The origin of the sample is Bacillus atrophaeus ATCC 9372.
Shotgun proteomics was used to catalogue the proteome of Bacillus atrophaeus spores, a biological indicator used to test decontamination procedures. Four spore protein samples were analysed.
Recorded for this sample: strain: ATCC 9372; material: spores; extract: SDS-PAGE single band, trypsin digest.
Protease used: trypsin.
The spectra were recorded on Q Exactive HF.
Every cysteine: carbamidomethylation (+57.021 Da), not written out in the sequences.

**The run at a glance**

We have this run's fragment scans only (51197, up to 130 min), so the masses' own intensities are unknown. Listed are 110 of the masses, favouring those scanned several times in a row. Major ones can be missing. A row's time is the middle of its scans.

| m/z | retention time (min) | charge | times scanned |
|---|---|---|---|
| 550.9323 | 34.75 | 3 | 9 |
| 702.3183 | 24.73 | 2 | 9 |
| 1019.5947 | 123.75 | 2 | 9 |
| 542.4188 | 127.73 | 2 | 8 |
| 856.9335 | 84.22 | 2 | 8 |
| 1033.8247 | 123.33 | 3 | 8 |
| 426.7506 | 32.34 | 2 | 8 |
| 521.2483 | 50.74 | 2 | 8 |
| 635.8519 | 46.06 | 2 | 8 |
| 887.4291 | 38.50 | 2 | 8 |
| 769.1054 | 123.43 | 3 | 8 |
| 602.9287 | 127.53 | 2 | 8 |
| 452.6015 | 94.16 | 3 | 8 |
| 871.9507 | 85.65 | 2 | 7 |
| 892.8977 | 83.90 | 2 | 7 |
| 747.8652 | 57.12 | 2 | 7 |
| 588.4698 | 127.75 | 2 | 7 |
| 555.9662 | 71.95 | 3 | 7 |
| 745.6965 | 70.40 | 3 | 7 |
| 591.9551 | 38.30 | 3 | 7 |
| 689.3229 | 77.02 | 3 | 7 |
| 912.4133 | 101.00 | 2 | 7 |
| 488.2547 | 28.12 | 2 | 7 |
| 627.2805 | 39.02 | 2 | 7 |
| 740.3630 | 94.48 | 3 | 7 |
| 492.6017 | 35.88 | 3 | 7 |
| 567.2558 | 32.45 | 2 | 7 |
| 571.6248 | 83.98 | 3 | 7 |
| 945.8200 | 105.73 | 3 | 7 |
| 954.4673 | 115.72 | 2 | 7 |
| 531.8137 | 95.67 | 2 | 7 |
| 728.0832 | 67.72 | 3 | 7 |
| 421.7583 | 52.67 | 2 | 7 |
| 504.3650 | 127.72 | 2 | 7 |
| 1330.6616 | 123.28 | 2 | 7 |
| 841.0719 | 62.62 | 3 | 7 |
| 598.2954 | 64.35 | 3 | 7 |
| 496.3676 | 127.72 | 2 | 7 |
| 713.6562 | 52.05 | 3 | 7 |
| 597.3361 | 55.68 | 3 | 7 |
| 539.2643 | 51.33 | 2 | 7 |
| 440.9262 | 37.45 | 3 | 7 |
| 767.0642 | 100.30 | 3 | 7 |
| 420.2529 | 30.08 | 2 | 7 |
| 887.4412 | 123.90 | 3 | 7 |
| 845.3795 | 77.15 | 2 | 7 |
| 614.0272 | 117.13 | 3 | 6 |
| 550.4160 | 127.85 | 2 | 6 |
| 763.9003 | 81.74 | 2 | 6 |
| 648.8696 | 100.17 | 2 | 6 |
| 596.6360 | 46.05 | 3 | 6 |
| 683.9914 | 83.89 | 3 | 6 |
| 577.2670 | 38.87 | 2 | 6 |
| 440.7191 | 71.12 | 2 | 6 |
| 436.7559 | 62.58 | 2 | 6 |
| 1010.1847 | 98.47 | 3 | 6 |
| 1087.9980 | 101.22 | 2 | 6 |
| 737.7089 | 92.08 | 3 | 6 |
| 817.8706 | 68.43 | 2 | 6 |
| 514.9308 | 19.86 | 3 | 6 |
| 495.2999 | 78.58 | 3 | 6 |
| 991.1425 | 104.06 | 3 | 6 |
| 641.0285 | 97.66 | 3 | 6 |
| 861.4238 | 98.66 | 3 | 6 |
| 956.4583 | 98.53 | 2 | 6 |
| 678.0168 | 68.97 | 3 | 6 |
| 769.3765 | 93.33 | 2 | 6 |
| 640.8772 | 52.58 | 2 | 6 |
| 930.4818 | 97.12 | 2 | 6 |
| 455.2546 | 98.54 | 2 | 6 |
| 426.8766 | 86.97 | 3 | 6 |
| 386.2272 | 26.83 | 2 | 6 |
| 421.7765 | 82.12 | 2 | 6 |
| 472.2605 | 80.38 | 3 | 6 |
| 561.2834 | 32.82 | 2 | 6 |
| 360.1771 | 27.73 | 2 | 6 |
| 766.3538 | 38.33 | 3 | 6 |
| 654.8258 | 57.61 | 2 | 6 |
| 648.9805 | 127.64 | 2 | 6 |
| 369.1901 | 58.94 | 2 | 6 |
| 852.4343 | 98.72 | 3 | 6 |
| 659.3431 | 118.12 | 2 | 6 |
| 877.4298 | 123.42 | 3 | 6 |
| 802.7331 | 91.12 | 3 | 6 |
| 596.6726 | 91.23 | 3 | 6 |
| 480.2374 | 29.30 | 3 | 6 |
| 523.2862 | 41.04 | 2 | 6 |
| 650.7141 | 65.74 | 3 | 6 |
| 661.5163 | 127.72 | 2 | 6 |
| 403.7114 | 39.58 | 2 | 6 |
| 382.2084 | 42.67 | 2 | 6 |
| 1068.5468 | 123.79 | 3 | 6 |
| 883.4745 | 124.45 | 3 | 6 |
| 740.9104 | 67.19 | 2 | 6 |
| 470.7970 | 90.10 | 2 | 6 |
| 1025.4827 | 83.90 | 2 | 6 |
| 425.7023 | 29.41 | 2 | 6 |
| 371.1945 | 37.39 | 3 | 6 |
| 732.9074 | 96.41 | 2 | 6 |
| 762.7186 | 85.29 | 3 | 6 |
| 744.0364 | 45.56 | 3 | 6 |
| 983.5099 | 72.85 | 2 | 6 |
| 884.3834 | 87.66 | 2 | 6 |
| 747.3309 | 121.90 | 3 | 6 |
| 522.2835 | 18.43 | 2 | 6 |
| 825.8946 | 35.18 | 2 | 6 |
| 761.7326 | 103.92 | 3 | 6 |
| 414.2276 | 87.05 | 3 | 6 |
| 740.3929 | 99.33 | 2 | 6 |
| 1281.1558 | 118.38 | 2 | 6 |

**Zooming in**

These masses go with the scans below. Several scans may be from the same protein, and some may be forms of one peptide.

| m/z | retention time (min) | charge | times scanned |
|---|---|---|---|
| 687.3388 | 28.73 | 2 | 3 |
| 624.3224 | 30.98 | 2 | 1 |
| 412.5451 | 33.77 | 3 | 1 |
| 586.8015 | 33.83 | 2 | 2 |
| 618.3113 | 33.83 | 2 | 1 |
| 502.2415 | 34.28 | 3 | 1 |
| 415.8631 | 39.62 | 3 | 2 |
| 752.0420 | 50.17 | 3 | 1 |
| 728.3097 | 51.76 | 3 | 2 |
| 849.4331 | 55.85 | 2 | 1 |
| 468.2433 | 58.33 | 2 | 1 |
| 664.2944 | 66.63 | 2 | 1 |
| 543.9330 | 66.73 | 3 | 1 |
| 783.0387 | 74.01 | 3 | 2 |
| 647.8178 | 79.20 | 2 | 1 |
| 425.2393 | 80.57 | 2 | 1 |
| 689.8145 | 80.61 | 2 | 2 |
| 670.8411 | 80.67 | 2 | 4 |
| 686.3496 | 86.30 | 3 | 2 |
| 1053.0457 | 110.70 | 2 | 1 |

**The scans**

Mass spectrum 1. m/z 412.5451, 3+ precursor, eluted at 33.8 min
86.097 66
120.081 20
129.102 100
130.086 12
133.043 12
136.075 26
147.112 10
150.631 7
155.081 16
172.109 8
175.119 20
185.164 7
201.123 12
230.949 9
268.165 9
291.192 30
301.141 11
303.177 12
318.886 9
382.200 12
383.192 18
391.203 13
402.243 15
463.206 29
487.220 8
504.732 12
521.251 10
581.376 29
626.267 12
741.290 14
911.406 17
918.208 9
Annotation:
mz,ion
86.097,imm(L/I)
133.043,imm(C(cam))
136.075,imm(Y)
175.119,y1
268.165,int(PGL)
303.177,y2
383.192,int(PGLD)
463.206,y3
504.732,y8++
626.267,y4
741.290,y5
911.406,y7
Sequences that fit:
1. VKPGLDYCQR (99%)
From: Acetyl-S-AcpK beta-ketothioester polyketide intermediate transferase (BATR1942_06380, A0ABM5LWW8)

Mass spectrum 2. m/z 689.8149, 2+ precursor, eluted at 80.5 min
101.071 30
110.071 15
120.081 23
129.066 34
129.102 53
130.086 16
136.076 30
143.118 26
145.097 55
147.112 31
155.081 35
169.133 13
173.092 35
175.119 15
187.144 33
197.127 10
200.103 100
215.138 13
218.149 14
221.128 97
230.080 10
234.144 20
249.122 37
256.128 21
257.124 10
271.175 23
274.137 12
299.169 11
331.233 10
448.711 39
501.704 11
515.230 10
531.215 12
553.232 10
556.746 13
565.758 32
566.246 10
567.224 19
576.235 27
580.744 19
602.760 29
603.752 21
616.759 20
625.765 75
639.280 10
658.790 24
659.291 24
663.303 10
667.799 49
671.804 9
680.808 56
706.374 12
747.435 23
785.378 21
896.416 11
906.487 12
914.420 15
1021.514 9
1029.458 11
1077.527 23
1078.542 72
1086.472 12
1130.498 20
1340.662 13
Annotation:
mz,ion
120.081,imm(F)
129.102,y1-H2O
130.086,y1-NH3
136.076,imm(Y)
147.112,y1
221.128,a2
249.122,b2
448.711,y8-H2O++
515.230,y9++
556.746,y10-H2O++
565.758,y10++
639.280,y11++
680.808,precursor-H2O++
747.435,y7
896.416,y8-H2O
914.420,y8
1029.458,y9
1130.498,y10
Sequences that fit:
1. TFTDEPYGIAVK and a calcium ion in place of two protons (+37.947 Da), position not fixed by the fragments (90%)
From: Glutamine ABC transporter (Glutamine-binding lipoprotein) (BATR1942_11435, A0ABM5LZH1)

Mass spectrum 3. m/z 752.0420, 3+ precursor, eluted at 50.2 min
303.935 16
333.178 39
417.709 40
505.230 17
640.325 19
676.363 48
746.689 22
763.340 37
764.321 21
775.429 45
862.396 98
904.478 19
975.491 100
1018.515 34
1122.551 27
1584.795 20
Annotation:
mz,ion
333.178,y3
640.325,y11++
676.363,y6
763.340,b6
775.429,y7
862.396,b7
904.478,y8
975.491,b8
1018.515,y9
1122.551,b9
Sequences that fit:
1. AYDRQEVIFNNEVSQKGEK (99%)
From: YodJ (BATR1942_08505, A0ABN3ZAT1)

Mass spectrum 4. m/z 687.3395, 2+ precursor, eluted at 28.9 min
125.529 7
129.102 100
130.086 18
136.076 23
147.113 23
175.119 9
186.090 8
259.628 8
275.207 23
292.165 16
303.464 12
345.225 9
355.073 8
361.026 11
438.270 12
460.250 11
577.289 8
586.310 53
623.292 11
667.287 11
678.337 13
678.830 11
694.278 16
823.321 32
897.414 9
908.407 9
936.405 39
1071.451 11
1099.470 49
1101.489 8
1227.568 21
Annotation:
mz,ion
129.102,y1-H2O
130.086,y1-NH3
136.076,imm(Y)
147.113,y1
275.207,y2
292.165,int(YK)
438.270,y3
586.310,y9++
678.337,precursor-H2O++
678.830,precursor-NH3++
694.278,b6
823.321,b7
908.407,a8
936.405,b8
1099.470,b9
1227.568,b10
Sequences that fit:
1. SDGRYDEIYKK (99%)
From: Glutamine ABC transporter (Glutamine-binding lipoprotein) (BATR1942_11435, A0ABM5LZH1)

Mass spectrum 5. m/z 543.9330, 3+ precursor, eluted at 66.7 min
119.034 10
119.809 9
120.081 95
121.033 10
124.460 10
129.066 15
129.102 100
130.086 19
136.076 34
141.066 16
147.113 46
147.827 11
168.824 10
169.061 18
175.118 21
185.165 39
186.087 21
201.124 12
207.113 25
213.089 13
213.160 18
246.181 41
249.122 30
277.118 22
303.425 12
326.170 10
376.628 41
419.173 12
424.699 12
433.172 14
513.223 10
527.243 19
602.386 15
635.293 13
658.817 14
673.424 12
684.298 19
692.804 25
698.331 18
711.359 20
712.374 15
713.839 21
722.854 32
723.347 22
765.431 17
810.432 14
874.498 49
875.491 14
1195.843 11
Annotation: no ion series assigned
Sequences that fit: no reliable match

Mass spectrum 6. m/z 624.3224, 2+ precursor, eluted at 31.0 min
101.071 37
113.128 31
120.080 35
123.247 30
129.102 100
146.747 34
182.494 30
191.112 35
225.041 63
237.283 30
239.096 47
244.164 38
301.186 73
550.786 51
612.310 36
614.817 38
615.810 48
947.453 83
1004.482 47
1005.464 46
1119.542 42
Annotation:
mz,ion
101.071,imm(Q)
120.080,imm(F)
129.102,y1-H2O
244.164,y2
301.186,y3
550.786,y10++
615.810,precursor-NH3++
947.453,b8
1004.482,b9
Sequences that fit:
1. FGQSIREEGPK (90%)
From: Phospho-N-acetylmuramoyl-pentapeptide-transferase (mraY, A0ABN3Z947)

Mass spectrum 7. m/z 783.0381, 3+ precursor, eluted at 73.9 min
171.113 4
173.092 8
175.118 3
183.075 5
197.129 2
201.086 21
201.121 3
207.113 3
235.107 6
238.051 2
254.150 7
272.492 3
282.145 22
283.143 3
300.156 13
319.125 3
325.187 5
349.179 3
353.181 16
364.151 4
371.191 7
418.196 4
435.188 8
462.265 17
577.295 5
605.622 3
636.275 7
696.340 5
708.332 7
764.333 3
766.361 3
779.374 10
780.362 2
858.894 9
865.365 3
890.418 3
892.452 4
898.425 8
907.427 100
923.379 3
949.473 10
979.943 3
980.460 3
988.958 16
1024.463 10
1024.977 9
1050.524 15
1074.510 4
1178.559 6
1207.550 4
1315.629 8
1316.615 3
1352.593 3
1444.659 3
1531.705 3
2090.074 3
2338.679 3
Annotation:
mz,ion
171.113,int(AV)
173.092,a2
175.118,y1
183.075,b2-H2O
201.086,b2
201.121,int(IS)
207.113,int(AY-CO)
235.107,int(AY)
282.145,b3-H2O
300.156,b3
349.179,y3
353.181,b4-H2O
371.191,b4
462.265,y4
577.295,y5
636.275,int(PGQSEH)
708.332,y6
766.361,y14++
779.374,y7
858.894,y16++
892.452,y8
898.425,y17-H2O++
907.427,y17++
949.473,y9
979.943,y18-H2O++
980.460,y18-NH3++
988.958,y18++
1024.463,y19++
1050.524,y10
1315.629,y12
1444.659,y13
1531.705,y14
Sequences that fit:
1. EAVAYPGQSEHQTGLAMDISSR (99%)
From: YodJ (BATR1942_08505, A0ABN3ZAT1)

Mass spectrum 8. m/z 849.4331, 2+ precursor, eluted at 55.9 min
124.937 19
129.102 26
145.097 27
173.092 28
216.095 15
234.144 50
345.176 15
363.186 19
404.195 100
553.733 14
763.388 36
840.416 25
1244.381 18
Annotation:
mz,ion
129.102,y1-H2O
145.097,a2
173.092,b2
234.144,y2
345.176,y3-H2O
363.186,y3
763.388,y13++
840.416,precursor-H2O++
Sequences that fit:
1. TATNTTDKEFLLESK (60%)
From: YodJ (BATR1942_08505, A0ABN3ZAT1), if the peptide is right

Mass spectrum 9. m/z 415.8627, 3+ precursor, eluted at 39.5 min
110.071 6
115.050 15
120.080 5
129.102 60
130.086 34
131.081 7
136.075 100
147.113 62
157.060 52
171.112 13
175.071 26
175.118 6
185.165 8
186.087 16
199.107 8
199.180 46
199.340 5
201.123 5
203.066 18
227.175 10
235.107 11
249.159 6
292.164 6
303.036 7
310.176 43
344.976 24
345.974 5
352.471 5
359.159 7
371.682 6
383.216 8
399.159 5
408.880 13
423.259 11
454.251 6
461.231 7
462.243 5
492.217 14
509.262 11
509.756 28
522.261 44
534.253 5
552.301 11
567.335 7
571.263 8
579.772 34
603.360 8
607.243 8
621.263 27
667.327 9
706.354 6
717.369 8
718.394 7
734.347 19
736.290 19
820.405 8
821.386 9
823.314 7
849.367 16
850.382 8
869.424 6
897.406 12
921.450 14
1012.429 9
Against scan 4, the neutral mass is about 128.10 Da lighter. Recurring here: scan 4's b7 and y1. Shifted by that mass, divided by the ion's charge: scan 4's y3 to 310.176 (y2 here), y9++ to 522.261 (y8++ here).
Annotation:
mz,ion
129.102,y1-H2O
130.086,y1-NH3
136.075,imm(Y)
147.113,y1
175.071,a2
203.066,b2
292.164,y2-H2O
310.176,y2
399.159,b4-NH3
423.259,y3
492.217,int(DGRY)
522.261,y8++
552.301,y4
571.263,y9-NH3++
579.772,y9++
667.327,y5
823.314,b7
Sequences that fit:
1. SDGRYDEIYK (99%)
From: Glutamine ABC transporter (Glutamine-binding lipoprotein) (BATR1942_11435, A0ABM5LZH1)

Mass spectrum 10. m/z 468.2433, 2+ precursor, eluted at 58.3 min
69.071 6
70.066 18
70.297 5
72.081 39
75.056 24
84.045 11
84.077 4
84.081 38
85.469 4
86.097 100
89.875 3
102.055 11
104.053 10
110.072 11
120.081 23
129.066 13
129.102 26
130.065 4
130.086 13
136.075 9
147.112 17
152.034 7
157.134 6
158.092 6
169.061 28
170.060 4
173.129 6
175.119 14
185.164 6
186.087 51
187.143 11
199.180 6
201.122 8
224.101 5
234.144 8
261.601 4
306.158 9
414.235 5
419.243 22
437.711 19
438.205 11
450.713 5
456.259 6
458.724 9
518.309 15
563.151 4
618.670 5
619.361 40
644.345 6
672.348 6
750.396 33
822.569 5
Annotation:
mz,ion
72.081,imm(V)
84.045,imm(Q-NH3)
86.097,imm(L/I)
104.053,imm(M)
158.092,a2
169.061,b2-NH3
173.129,int(TV-CO)
175.119,y1
186.087,b2
201.122,int(TV)
306.158,y2
419.243,y3
518.309,y4
619.361,y5
750.396,y6
Sequences that fit:
1. GQMTVLMR (99%)
From: DinB family protein (BATR1942_06705, A0ABM5LX61)

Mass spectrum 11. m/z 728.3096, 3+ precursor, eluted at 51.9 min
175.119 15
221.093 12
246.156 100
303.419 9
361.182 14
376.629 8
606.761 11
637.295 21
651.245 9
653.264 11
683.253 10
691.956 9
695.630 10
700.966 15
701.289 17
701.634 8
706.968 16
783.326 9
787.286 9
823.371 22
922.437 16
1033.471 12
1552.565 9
Annotation: no ion series assigned
Sequences that fit: no reliable match

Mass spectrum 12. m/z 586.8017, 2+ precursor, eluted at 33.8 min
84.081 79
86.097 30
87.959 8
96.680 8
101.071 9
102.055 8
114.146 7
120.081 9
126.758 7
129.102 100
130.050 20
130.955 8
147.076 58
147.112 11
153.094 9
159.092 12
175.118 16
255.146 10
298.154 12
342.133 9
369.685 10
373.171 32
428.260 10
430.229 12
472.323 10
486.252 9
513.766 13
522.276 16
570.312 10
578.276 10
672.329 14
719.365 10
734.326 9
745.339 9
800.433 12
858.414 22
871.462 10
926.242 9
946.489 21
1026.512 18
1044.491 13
Annotation:
mz,ion
84.081,imm(K-NH3)
86.097,imm(L/I)
101.071,imm(Q)
102.055,imm(E)
130.050,y1-NH3
147.076,y1
159.092,imm(W)
298.154,b2-NH3
373.171,y3
428.260,b3
486.252,int(IKED)
513.766,b8++
745.339,y6
800.433,b6
858.414,y7
1026.512,b8
1044.491,y8
Sequences that fit:
1. KWIKEDPEQ (99%)
From: Glutamine ABC transporter (Glutamine-binding lipoprotein) (BATR1942_11435, A0ABM5LZH1)

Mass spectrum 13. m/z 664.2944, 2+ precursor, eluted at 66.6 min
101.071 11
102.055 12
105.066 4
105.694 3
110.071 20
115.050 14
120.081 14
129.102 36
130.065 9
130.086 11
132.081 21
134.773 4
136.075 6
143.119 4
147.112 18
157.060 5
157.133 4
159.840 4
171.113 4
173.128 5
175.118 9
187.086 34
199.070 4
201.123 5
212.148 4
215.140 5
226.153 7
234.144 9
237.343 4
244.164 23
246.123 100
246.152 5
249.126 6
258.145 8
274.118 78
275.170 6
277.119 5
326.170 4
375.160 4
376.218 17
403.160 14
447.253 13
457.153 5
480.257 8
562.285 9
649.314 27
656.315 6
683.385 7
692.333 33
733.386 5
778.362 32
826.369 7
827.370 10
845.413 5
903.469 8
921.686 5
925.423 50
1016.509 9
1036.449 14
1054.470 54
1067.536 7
Annotation:
mz,ion
101.071,imm(Q)
102.055,imm(E)
120.081,imm(F)
129.102,y1-H2O
130.086,y1-NH3
147.112,y1
246.123,a2
258.145,y2-NH3
274.118,b2
275.170,y2
277.119,int(EF)
376.218,y3
403.160,b3
447.253,y4
562.285,y5
649.314,y6
778.362,y7
925.423,y8
1036.449,y9-H2O
1054.470,y9
Sequences that fit:
1. SWEFESDATQK (99%)
From: DinB family protein (BATR1942_06705, A0ABM5LX61)

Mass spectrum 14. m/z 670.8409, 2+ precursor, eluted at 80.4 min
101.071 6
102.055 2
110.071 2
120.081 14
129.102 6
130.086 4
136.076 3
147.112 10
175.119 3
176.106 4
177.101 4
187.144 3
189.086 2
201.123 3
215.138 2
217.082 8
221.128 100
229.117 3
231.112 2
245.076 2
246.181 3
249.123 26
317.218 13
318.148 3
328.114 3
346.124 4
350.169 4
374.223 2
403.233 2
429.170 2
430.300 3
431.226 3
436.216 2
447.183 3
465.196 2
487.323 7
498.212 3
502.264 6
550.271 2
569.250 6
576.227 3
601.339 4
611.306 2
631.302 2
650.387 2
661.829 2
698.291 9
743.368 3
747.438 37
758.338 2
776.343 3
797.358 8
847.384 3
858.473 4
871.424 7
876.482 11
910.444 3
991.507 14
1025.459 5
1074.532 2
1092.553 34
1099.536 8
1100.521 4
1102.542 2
Against scan 2, this peptide measures about 37.95 Da lighter. The peaks in common include that scan's b2, y1 and y7. Moved by the same mass: that scan's y8 to 876.482, y9 to 991.507, y10 to 1092.553.
Annotation:
mz,ion
102.055,imm(E)
120.081,imm(F)
129.102,y1-H2O
130.086,y1-NH3
136.076,imm(Y)
147.112,y1
189.086,int(TD-CO)
217.082,int(TD)
221.128,a2
231.112,b2-H2O
245.076,int(DE)
246.181,y2
249.123,b2
317.218,y3
328.114,int(TDE-H2O)
346.124,int(TDE)
350.169,b3
374.223,y7++
430.300,y4
431.226,int(PYGI)
447.183,b4-H2O
465.196,b4
487.323,y5
502.264,int(PYGIA)
576.227,b5-H2O
611.306,y11-H2O++
650.387,y6
661.829,precursor-H2O++
747.438,y7
858.473,y8-H2O
876.482,y8
991.507,y9
1074.532,y10-H2O
1092.553,y10
Sequences that fit:
1. TFTDEPYGIAVK (99%)
From: Glutamine ABC transporter (Glutamine-binding lipoprotein) (BATR1942_11435, A0ABM5LZH1)

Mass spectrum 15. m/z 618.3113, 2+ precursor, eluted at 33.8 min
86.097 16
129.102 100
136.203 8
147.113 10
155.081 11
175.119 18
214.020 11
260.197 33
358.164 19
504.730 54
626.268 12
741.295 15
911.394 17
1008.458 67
The same neutral mass as scan 1, in a different charge state and at about the same time. Recurring here: scan 1's y1, y4, y5, y7 and y8++.
Annotation:
mz,ion
86.097,imm(L/I)
155.081,int(PG)
175.119,y1
504.730,y8++
626.268,y4
741.295,y5
911.394,y7
1008.458,y8
Sequences that fit:
1. VKPGLDYCQR (99%)
From: Acetyl-S-AcpK beta-ketothioester polyketide intermediate transferase (BATR1942_06380, A0ABM5LWW8)

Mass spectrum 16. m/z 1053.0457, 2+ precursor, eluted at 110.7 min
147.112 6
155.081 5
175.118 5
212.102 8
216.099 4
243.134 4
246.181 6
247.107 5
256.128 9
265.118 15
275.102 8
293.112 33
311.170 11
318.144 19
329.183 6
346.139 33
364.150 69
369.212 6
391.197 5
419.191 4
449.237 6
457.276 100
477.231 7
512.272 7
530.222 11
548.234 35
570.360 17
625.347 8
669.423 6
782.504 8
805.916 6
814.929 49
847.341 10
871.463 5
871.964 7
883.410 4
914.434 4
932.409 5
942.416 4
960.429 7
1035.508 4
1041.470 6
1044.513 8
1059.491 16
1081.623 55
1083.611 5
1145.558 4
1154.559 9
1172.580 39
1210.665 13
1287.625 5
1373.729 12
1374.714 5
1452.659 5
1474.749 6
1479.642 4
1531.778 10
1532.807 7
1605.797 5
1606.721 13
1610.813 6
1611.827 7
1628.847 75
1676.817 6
Annotation:
mz,ion
147.112,y1
155.081,int(PG)
212.102,int(PN)
246.181,y2
256.128,int(PGT)
265.118,a2
275.102,b2-H2O
293.112,b2
311.170,int(PNV)
346.139,b3-H2O
364.150,b3
369.212,int(LPGT)
419.191,int(PGTY)
449.237,a4
457.276,y4
477.231,b4
512.272,int(PSDLV)
548.234,int(PGTYE)
570.360,y5
669.423,y6
782.504,y7
805.916,y15-H2O++
814.929,y15++
871.463,y16++
871.964,y16++ iso1
1081.623,y10
1210.665,y11
1373.729,y12
1611.827,y15-NH3
1628.847,y15
Sequences that fit:
1. EYALPGTYEPSDLVIPNVK (99%)
From: YodJ (BATR1942_08505, A0ABN3ZAT1)

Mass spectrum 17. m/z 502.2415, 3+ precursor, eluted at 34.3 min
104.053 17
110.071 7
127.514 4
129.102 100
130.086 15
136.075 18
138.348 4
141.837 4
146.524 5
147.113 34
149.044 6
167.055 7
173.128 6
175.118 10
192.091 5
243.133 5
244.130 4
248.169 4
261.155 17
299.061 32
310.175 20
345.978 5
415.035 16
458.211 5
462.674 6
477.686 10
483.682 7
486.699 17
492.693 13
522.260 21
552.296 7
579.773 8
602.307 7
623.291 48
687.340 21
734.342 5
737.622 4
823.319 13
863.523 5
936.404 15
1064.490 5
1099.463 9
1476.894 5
Relative to scan 9, the neutral mass is about 259.14 Da heavier. Recurring here: scan 9's y1, y2, y4, y8++ and y9++.
Annotation:
mz,ion
104.053,imm(M)
129.102,y1-H2O
130.086,y1-NH3
136.075,imm(Y)
147.113,y1
310.175,y2
522.260,y8++
552.296,y4
579.773,y9++
623.291,y10++
687.340,y11++
Sequences that fit:
1. MKSDGRYDEIYK (99%)
From: Glutamine ABC transporter (Glutamine-binding lipoprotein) (BATR1942_11435, A0ABM5LZH1)

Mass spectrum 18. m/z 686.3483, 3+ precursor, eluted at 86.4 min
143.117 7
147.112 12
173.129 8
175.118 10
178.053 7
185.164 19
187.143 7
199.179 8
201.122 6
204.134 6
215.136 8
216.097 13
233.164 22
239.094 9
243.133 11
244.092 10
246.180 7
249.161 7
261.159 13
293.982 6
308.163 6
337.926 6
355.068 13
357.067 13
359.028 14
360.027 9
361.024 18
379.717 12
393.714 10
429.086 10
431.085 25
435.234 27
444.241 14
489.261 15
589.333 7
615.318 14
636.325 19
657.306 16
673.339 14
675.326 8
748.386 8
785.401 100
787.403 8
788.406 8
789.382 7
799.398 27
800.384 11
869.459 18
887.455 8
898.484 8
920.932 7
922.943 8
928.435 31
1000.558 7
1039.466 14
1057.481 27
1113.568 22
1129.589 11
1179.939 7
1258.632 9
Annotation:
mz,ion
147.112,y1
185.164,a2
246.180,y2
393.714,b7++
435.234,b8-H2O++
444.241,b8++
489.261,y4
636.325,y5
673.339,b6
799.398,y6
869.459,b8-H2O
922.943,y15++
928.435,y7
1000.558,b9
1039.466,y8-H2O
1057.481,y8
1129.589,b10
1258.632,b11
Sequences that fit:
1. VIHEHGLTLEEYFNEVK (99%)
From: YodJ (BATR1942_08505, A0ABN3ZAT1)

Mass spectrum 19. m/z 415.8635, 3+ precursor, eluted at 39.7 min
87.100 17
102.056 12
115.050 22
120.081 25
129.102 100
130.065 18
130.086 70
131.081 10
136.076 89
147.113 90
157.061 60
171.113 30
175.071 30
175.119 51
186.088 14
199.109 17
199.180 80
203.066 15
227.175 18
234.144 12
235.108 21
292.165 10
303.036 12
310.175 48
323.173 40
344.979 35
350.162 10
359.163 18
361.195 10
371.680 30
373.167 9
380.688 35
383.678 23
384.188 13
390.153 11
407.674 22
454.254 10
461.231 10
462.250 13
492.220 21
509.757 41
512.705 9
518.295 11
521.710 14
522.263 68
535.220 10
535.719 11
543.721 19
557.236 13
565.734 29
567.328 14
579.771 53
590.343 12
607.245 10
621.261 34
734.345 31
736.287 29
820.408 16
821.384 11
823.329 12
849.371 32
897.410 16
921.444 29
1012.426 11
Same precursor as scan 9 and at about the same time. Shared peaks include that scan's b2, b7, y1, y2, y8++ and y9++.
Annotation:
mz,ion
102.056,imm(E)
129.102,y1-H2O
130.086,y1-NH3
136.076,imm(Y)
147.113,y1
175.071,a2
203.066,b2
292.165,y2-H2O
310.175,y2
492.220,int(DGRY)
522.263,y8++
579.771,y9++
823.329,b7
Sequences that fit:
1. SDGRYDEIYK (99%)
From: Glutamine ABC transporter (Glutamine-binding lipoprotein) (BATR1942_11435, A0ABM5LZH1)

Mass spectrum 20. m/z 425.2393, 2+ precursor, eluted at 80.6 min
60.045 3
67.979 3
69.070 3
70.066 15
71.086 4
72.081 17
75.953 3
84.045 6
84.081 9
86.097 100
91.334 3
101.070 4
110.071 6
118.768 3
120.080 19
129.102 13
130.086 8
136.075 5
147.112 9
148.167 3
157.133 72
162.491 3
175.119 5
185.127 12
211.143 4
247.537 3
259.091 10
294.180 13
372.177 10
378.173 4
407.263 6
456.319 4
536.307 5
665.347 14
Annotation:
mz,ion
84.045,imm(E-H2O)
84.081,imm(K-NH3)
86.097,imm(L/I)
120.080,imm(F)
129.102,y1-H2O
130.086,y1-NH3
147.112,y1
157.133,a2
185.127,b2
259.091,int(EE)
294.180,y2
372.177,int(LEE)
407.263,y3
536.307,y4
665.347,y5
Sequences that fit:
1. ALEELFK (99%)
From: YodJ (BATR1942_08505, A0ABN3ZAT1)

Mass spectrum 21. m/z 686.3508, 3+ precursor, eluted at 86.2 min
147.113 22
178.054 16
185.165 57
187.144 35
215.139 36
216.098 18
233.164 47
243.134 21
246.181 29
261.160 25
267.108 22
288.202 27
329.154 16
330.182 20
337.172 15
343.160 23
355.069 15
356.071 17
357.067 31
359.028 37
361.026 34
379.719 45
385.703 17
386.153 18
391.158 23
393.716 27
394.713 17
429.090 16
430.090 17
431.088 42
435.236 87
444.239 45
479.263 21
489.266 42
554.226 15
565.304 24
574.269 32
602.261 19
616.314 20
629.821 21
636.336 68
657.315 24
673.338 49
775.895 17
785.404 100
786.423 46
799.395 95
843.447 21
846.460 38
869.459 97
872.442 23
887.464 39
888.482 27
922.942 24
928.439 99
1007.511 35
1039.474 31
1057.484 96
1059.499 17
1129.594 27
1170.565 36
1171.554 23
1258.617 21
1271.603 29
Same precursor as scan 18 and at about the same time. Shared peaks include that scan's y1, y2, y4, y5, y6, y7, y8 and y15++.
Annotation:
mz,ion
147.113,y1
185.165,a2
187.144,int(LT-CO)
215.139,int(LT)
243.134,int(LE)
246.181,y2
267.108,int(HE)
337.172,b6++
343.160,int(NEV)
391.158,int(FNE)
393.716,b7++
435.236,b8-H2O++
444.239,b8++
479.263,b4
489.266,y4
554.226,int(EYFN)
565.304,b10++
616.314,b5
629.821,b11++
636.336,y5
673.338,b6
786.423,b7
799.395,y6
869.459,b8-H2O
887.464,b8
922.942,y15++
928.439,y7
1039.474,y8-H2O
1057.484,y8
1129.594,b10
1170.565,y9
1271.603,y10
Sequences that fit:
1. VIHEHGLTLEEYFNEVK (99%)
From: YodJ (BATR1942_08505, A0ABN3ZAT1)

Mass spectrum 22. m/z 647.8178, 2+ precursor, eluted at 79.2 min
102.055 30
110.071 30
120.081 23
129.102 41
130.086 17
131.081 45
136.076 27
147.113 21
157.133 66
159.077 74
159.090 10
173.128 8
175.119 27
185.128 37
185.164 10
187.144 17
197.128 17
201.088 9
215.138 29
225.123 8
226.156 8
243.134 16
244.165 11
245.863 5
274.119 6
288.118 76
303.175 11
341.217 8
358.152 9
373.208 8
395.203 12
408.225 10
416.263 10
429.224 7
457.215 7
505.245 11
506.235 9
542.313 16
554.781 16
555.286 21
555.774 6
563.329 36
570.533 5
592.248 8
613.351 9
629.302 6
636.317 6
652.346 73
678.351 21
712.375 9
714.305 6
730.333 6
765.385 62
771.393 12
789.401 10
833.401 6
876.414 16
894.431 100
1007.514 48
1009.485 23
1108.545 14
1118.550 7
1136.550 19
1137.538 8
Annotation:
mz,ion
102.055,imm(E)
120.081,imm(F)
131.081,a2
159.077,b2
175.119,y1
201.088,int(AE)
215.138,int(EI-CO)
225.123,int(EI-H2O)
243.134,int(EI)
288.118,b3
303.175,y2
416.263,y3
563.329,y4
678.351,y5
714.305,b7-H2O
765.385,y6
876.414,y7-H2O
894.431,y7
1007.514,y8
1118.550,y9-H2O
1136.550,y9
Sequences that fit:
1. SAEIESDFLQR (99%)
From: Acetyl-S-AcpK beta-ketothioester polyketide intermediate transferase (BATR1942_06380, A0ABM5LWW8)

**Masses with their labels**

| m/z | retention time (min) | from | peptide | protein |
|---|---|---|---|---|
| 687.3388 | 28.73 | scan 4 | SDGRYDEIYKK | Glutamine ABC transporter (Glutamine-binding lipoprotein) (A0ABM5LZH1) |
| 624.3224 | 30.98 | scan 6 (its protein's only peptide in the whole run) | FGQSIREEGPK | mraY (rests on one peptide) |
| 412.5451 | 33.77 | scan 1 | VKPGLDYCQR | Acetyl-S-AcpK beta-ketothioester polyketide intermediate transferase (A0ABM5LWW8) |
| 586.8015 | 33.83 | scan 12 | KWIKEDPEQ | Glutamine ABC transporter (Glutamine-binding lipoprotein) (A0ABM5LZH1) |
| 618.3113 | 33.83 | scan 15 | VKPGLDYCQR | Acetyl-S-AcpK beta-ketothioester polyketide intermediate transferase (A0ABM5LWW8) |
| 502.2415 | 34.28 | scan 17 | MKSDGRYDEIYK | Glutamine ABC transporter (Glutamine-binding lipoprotein) (A0ABM5LZH1) |
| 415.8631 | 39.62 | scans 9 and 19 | SDGRYDEIYK | Glutamine ABC transporter (Glutamine-binding lipoprotein) (A0ABM5LZH1) |
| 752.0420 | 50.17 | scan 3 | AYDRQEVIFNNEVSQKGEK | YodJ (A0ABN3ZAT1) |
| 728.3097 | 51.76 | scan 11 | unknown | - |
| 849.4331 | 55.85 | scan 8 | TATNTTDKEFLLESK (uncertain) | YodJ (A0ABN3ZAT1), if the peptide is right |
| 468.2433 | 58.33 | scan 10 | GQMTVLMR | DinB family protein (A0ABM5LX61) |
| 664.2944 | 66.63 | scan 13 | SWEFESDATQK | DinB family protein (A0ABM5LX61) |
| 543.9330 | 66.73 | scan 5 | unknown | - |
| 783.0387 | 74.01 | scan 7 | EAVAYPGQSEHQTGLAMDISSR | YodJ (A0ABN3ZAT1) |
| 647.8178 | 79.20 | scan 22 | SAEIESDFLQR | Acetyl-S-AcpK beta-ketothioester polyketide intermediate transferase (A0ABM5LWW8) |
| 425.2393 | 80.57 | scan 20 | ALEELFK | YodJ (A0ABN3ZAT1) |
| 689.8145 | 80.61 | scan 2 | TFTDEPYGIAVK with a calcium ion in place of two protons (+37.947 Da) (unlocalised) | Glutamine ABC transporter (Glutamine-binding lipoprotein) (A0ABM5LZH1) |
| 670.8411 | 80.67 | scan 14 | TFTDEPYGIAVK | Glutamine ABC transporter (Glutamine-binding lipoprotein) (A0ABM5LZH1) |
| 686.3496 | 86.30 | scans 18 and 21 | VIHEHGLTLEEYFNEVK | YodJ (A0ABN3ZAT1) |
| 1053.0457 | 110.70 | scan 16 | EYALPGTYEPSDLVIPNVK | YodJ (A0ABN3ZAT1) |

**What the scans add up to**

- Scans 1, 15 and 22: 2 peptides of Acetyl-S-AcpK beta-ketothioester polyketide intermediate transferase (BATR1942_06380, A0ABM5LWW8). These scans cover residues 273-293 of its 420 residues.
- Scans 2, 4, 9, 12, 14, 17 and 19: 5 peptides of Glutamine ABC transporter (Glutamine-binding lipoprotein) (BATR1942_11435, A0ABM5LZH1). These scans cover residues 227-238 and 255-275 of its 275 residues.
- Scans 3, 7, 16, 18, 20 and 21: 5 peptides of YodJ (BATR1942_08505, A0ABN3ZAT1). These scans cover residues 116-134, 153-159, 176-194, 198-219 and 278-294 of its 296 residues. Scan 8 may belong here too.
- Scans 10 and 13: 2 peptides of DinB family protein (BATR1942_06705, A0ABM5LX61). These scans cover residues 11-21 and 133-140 of its 167 residues.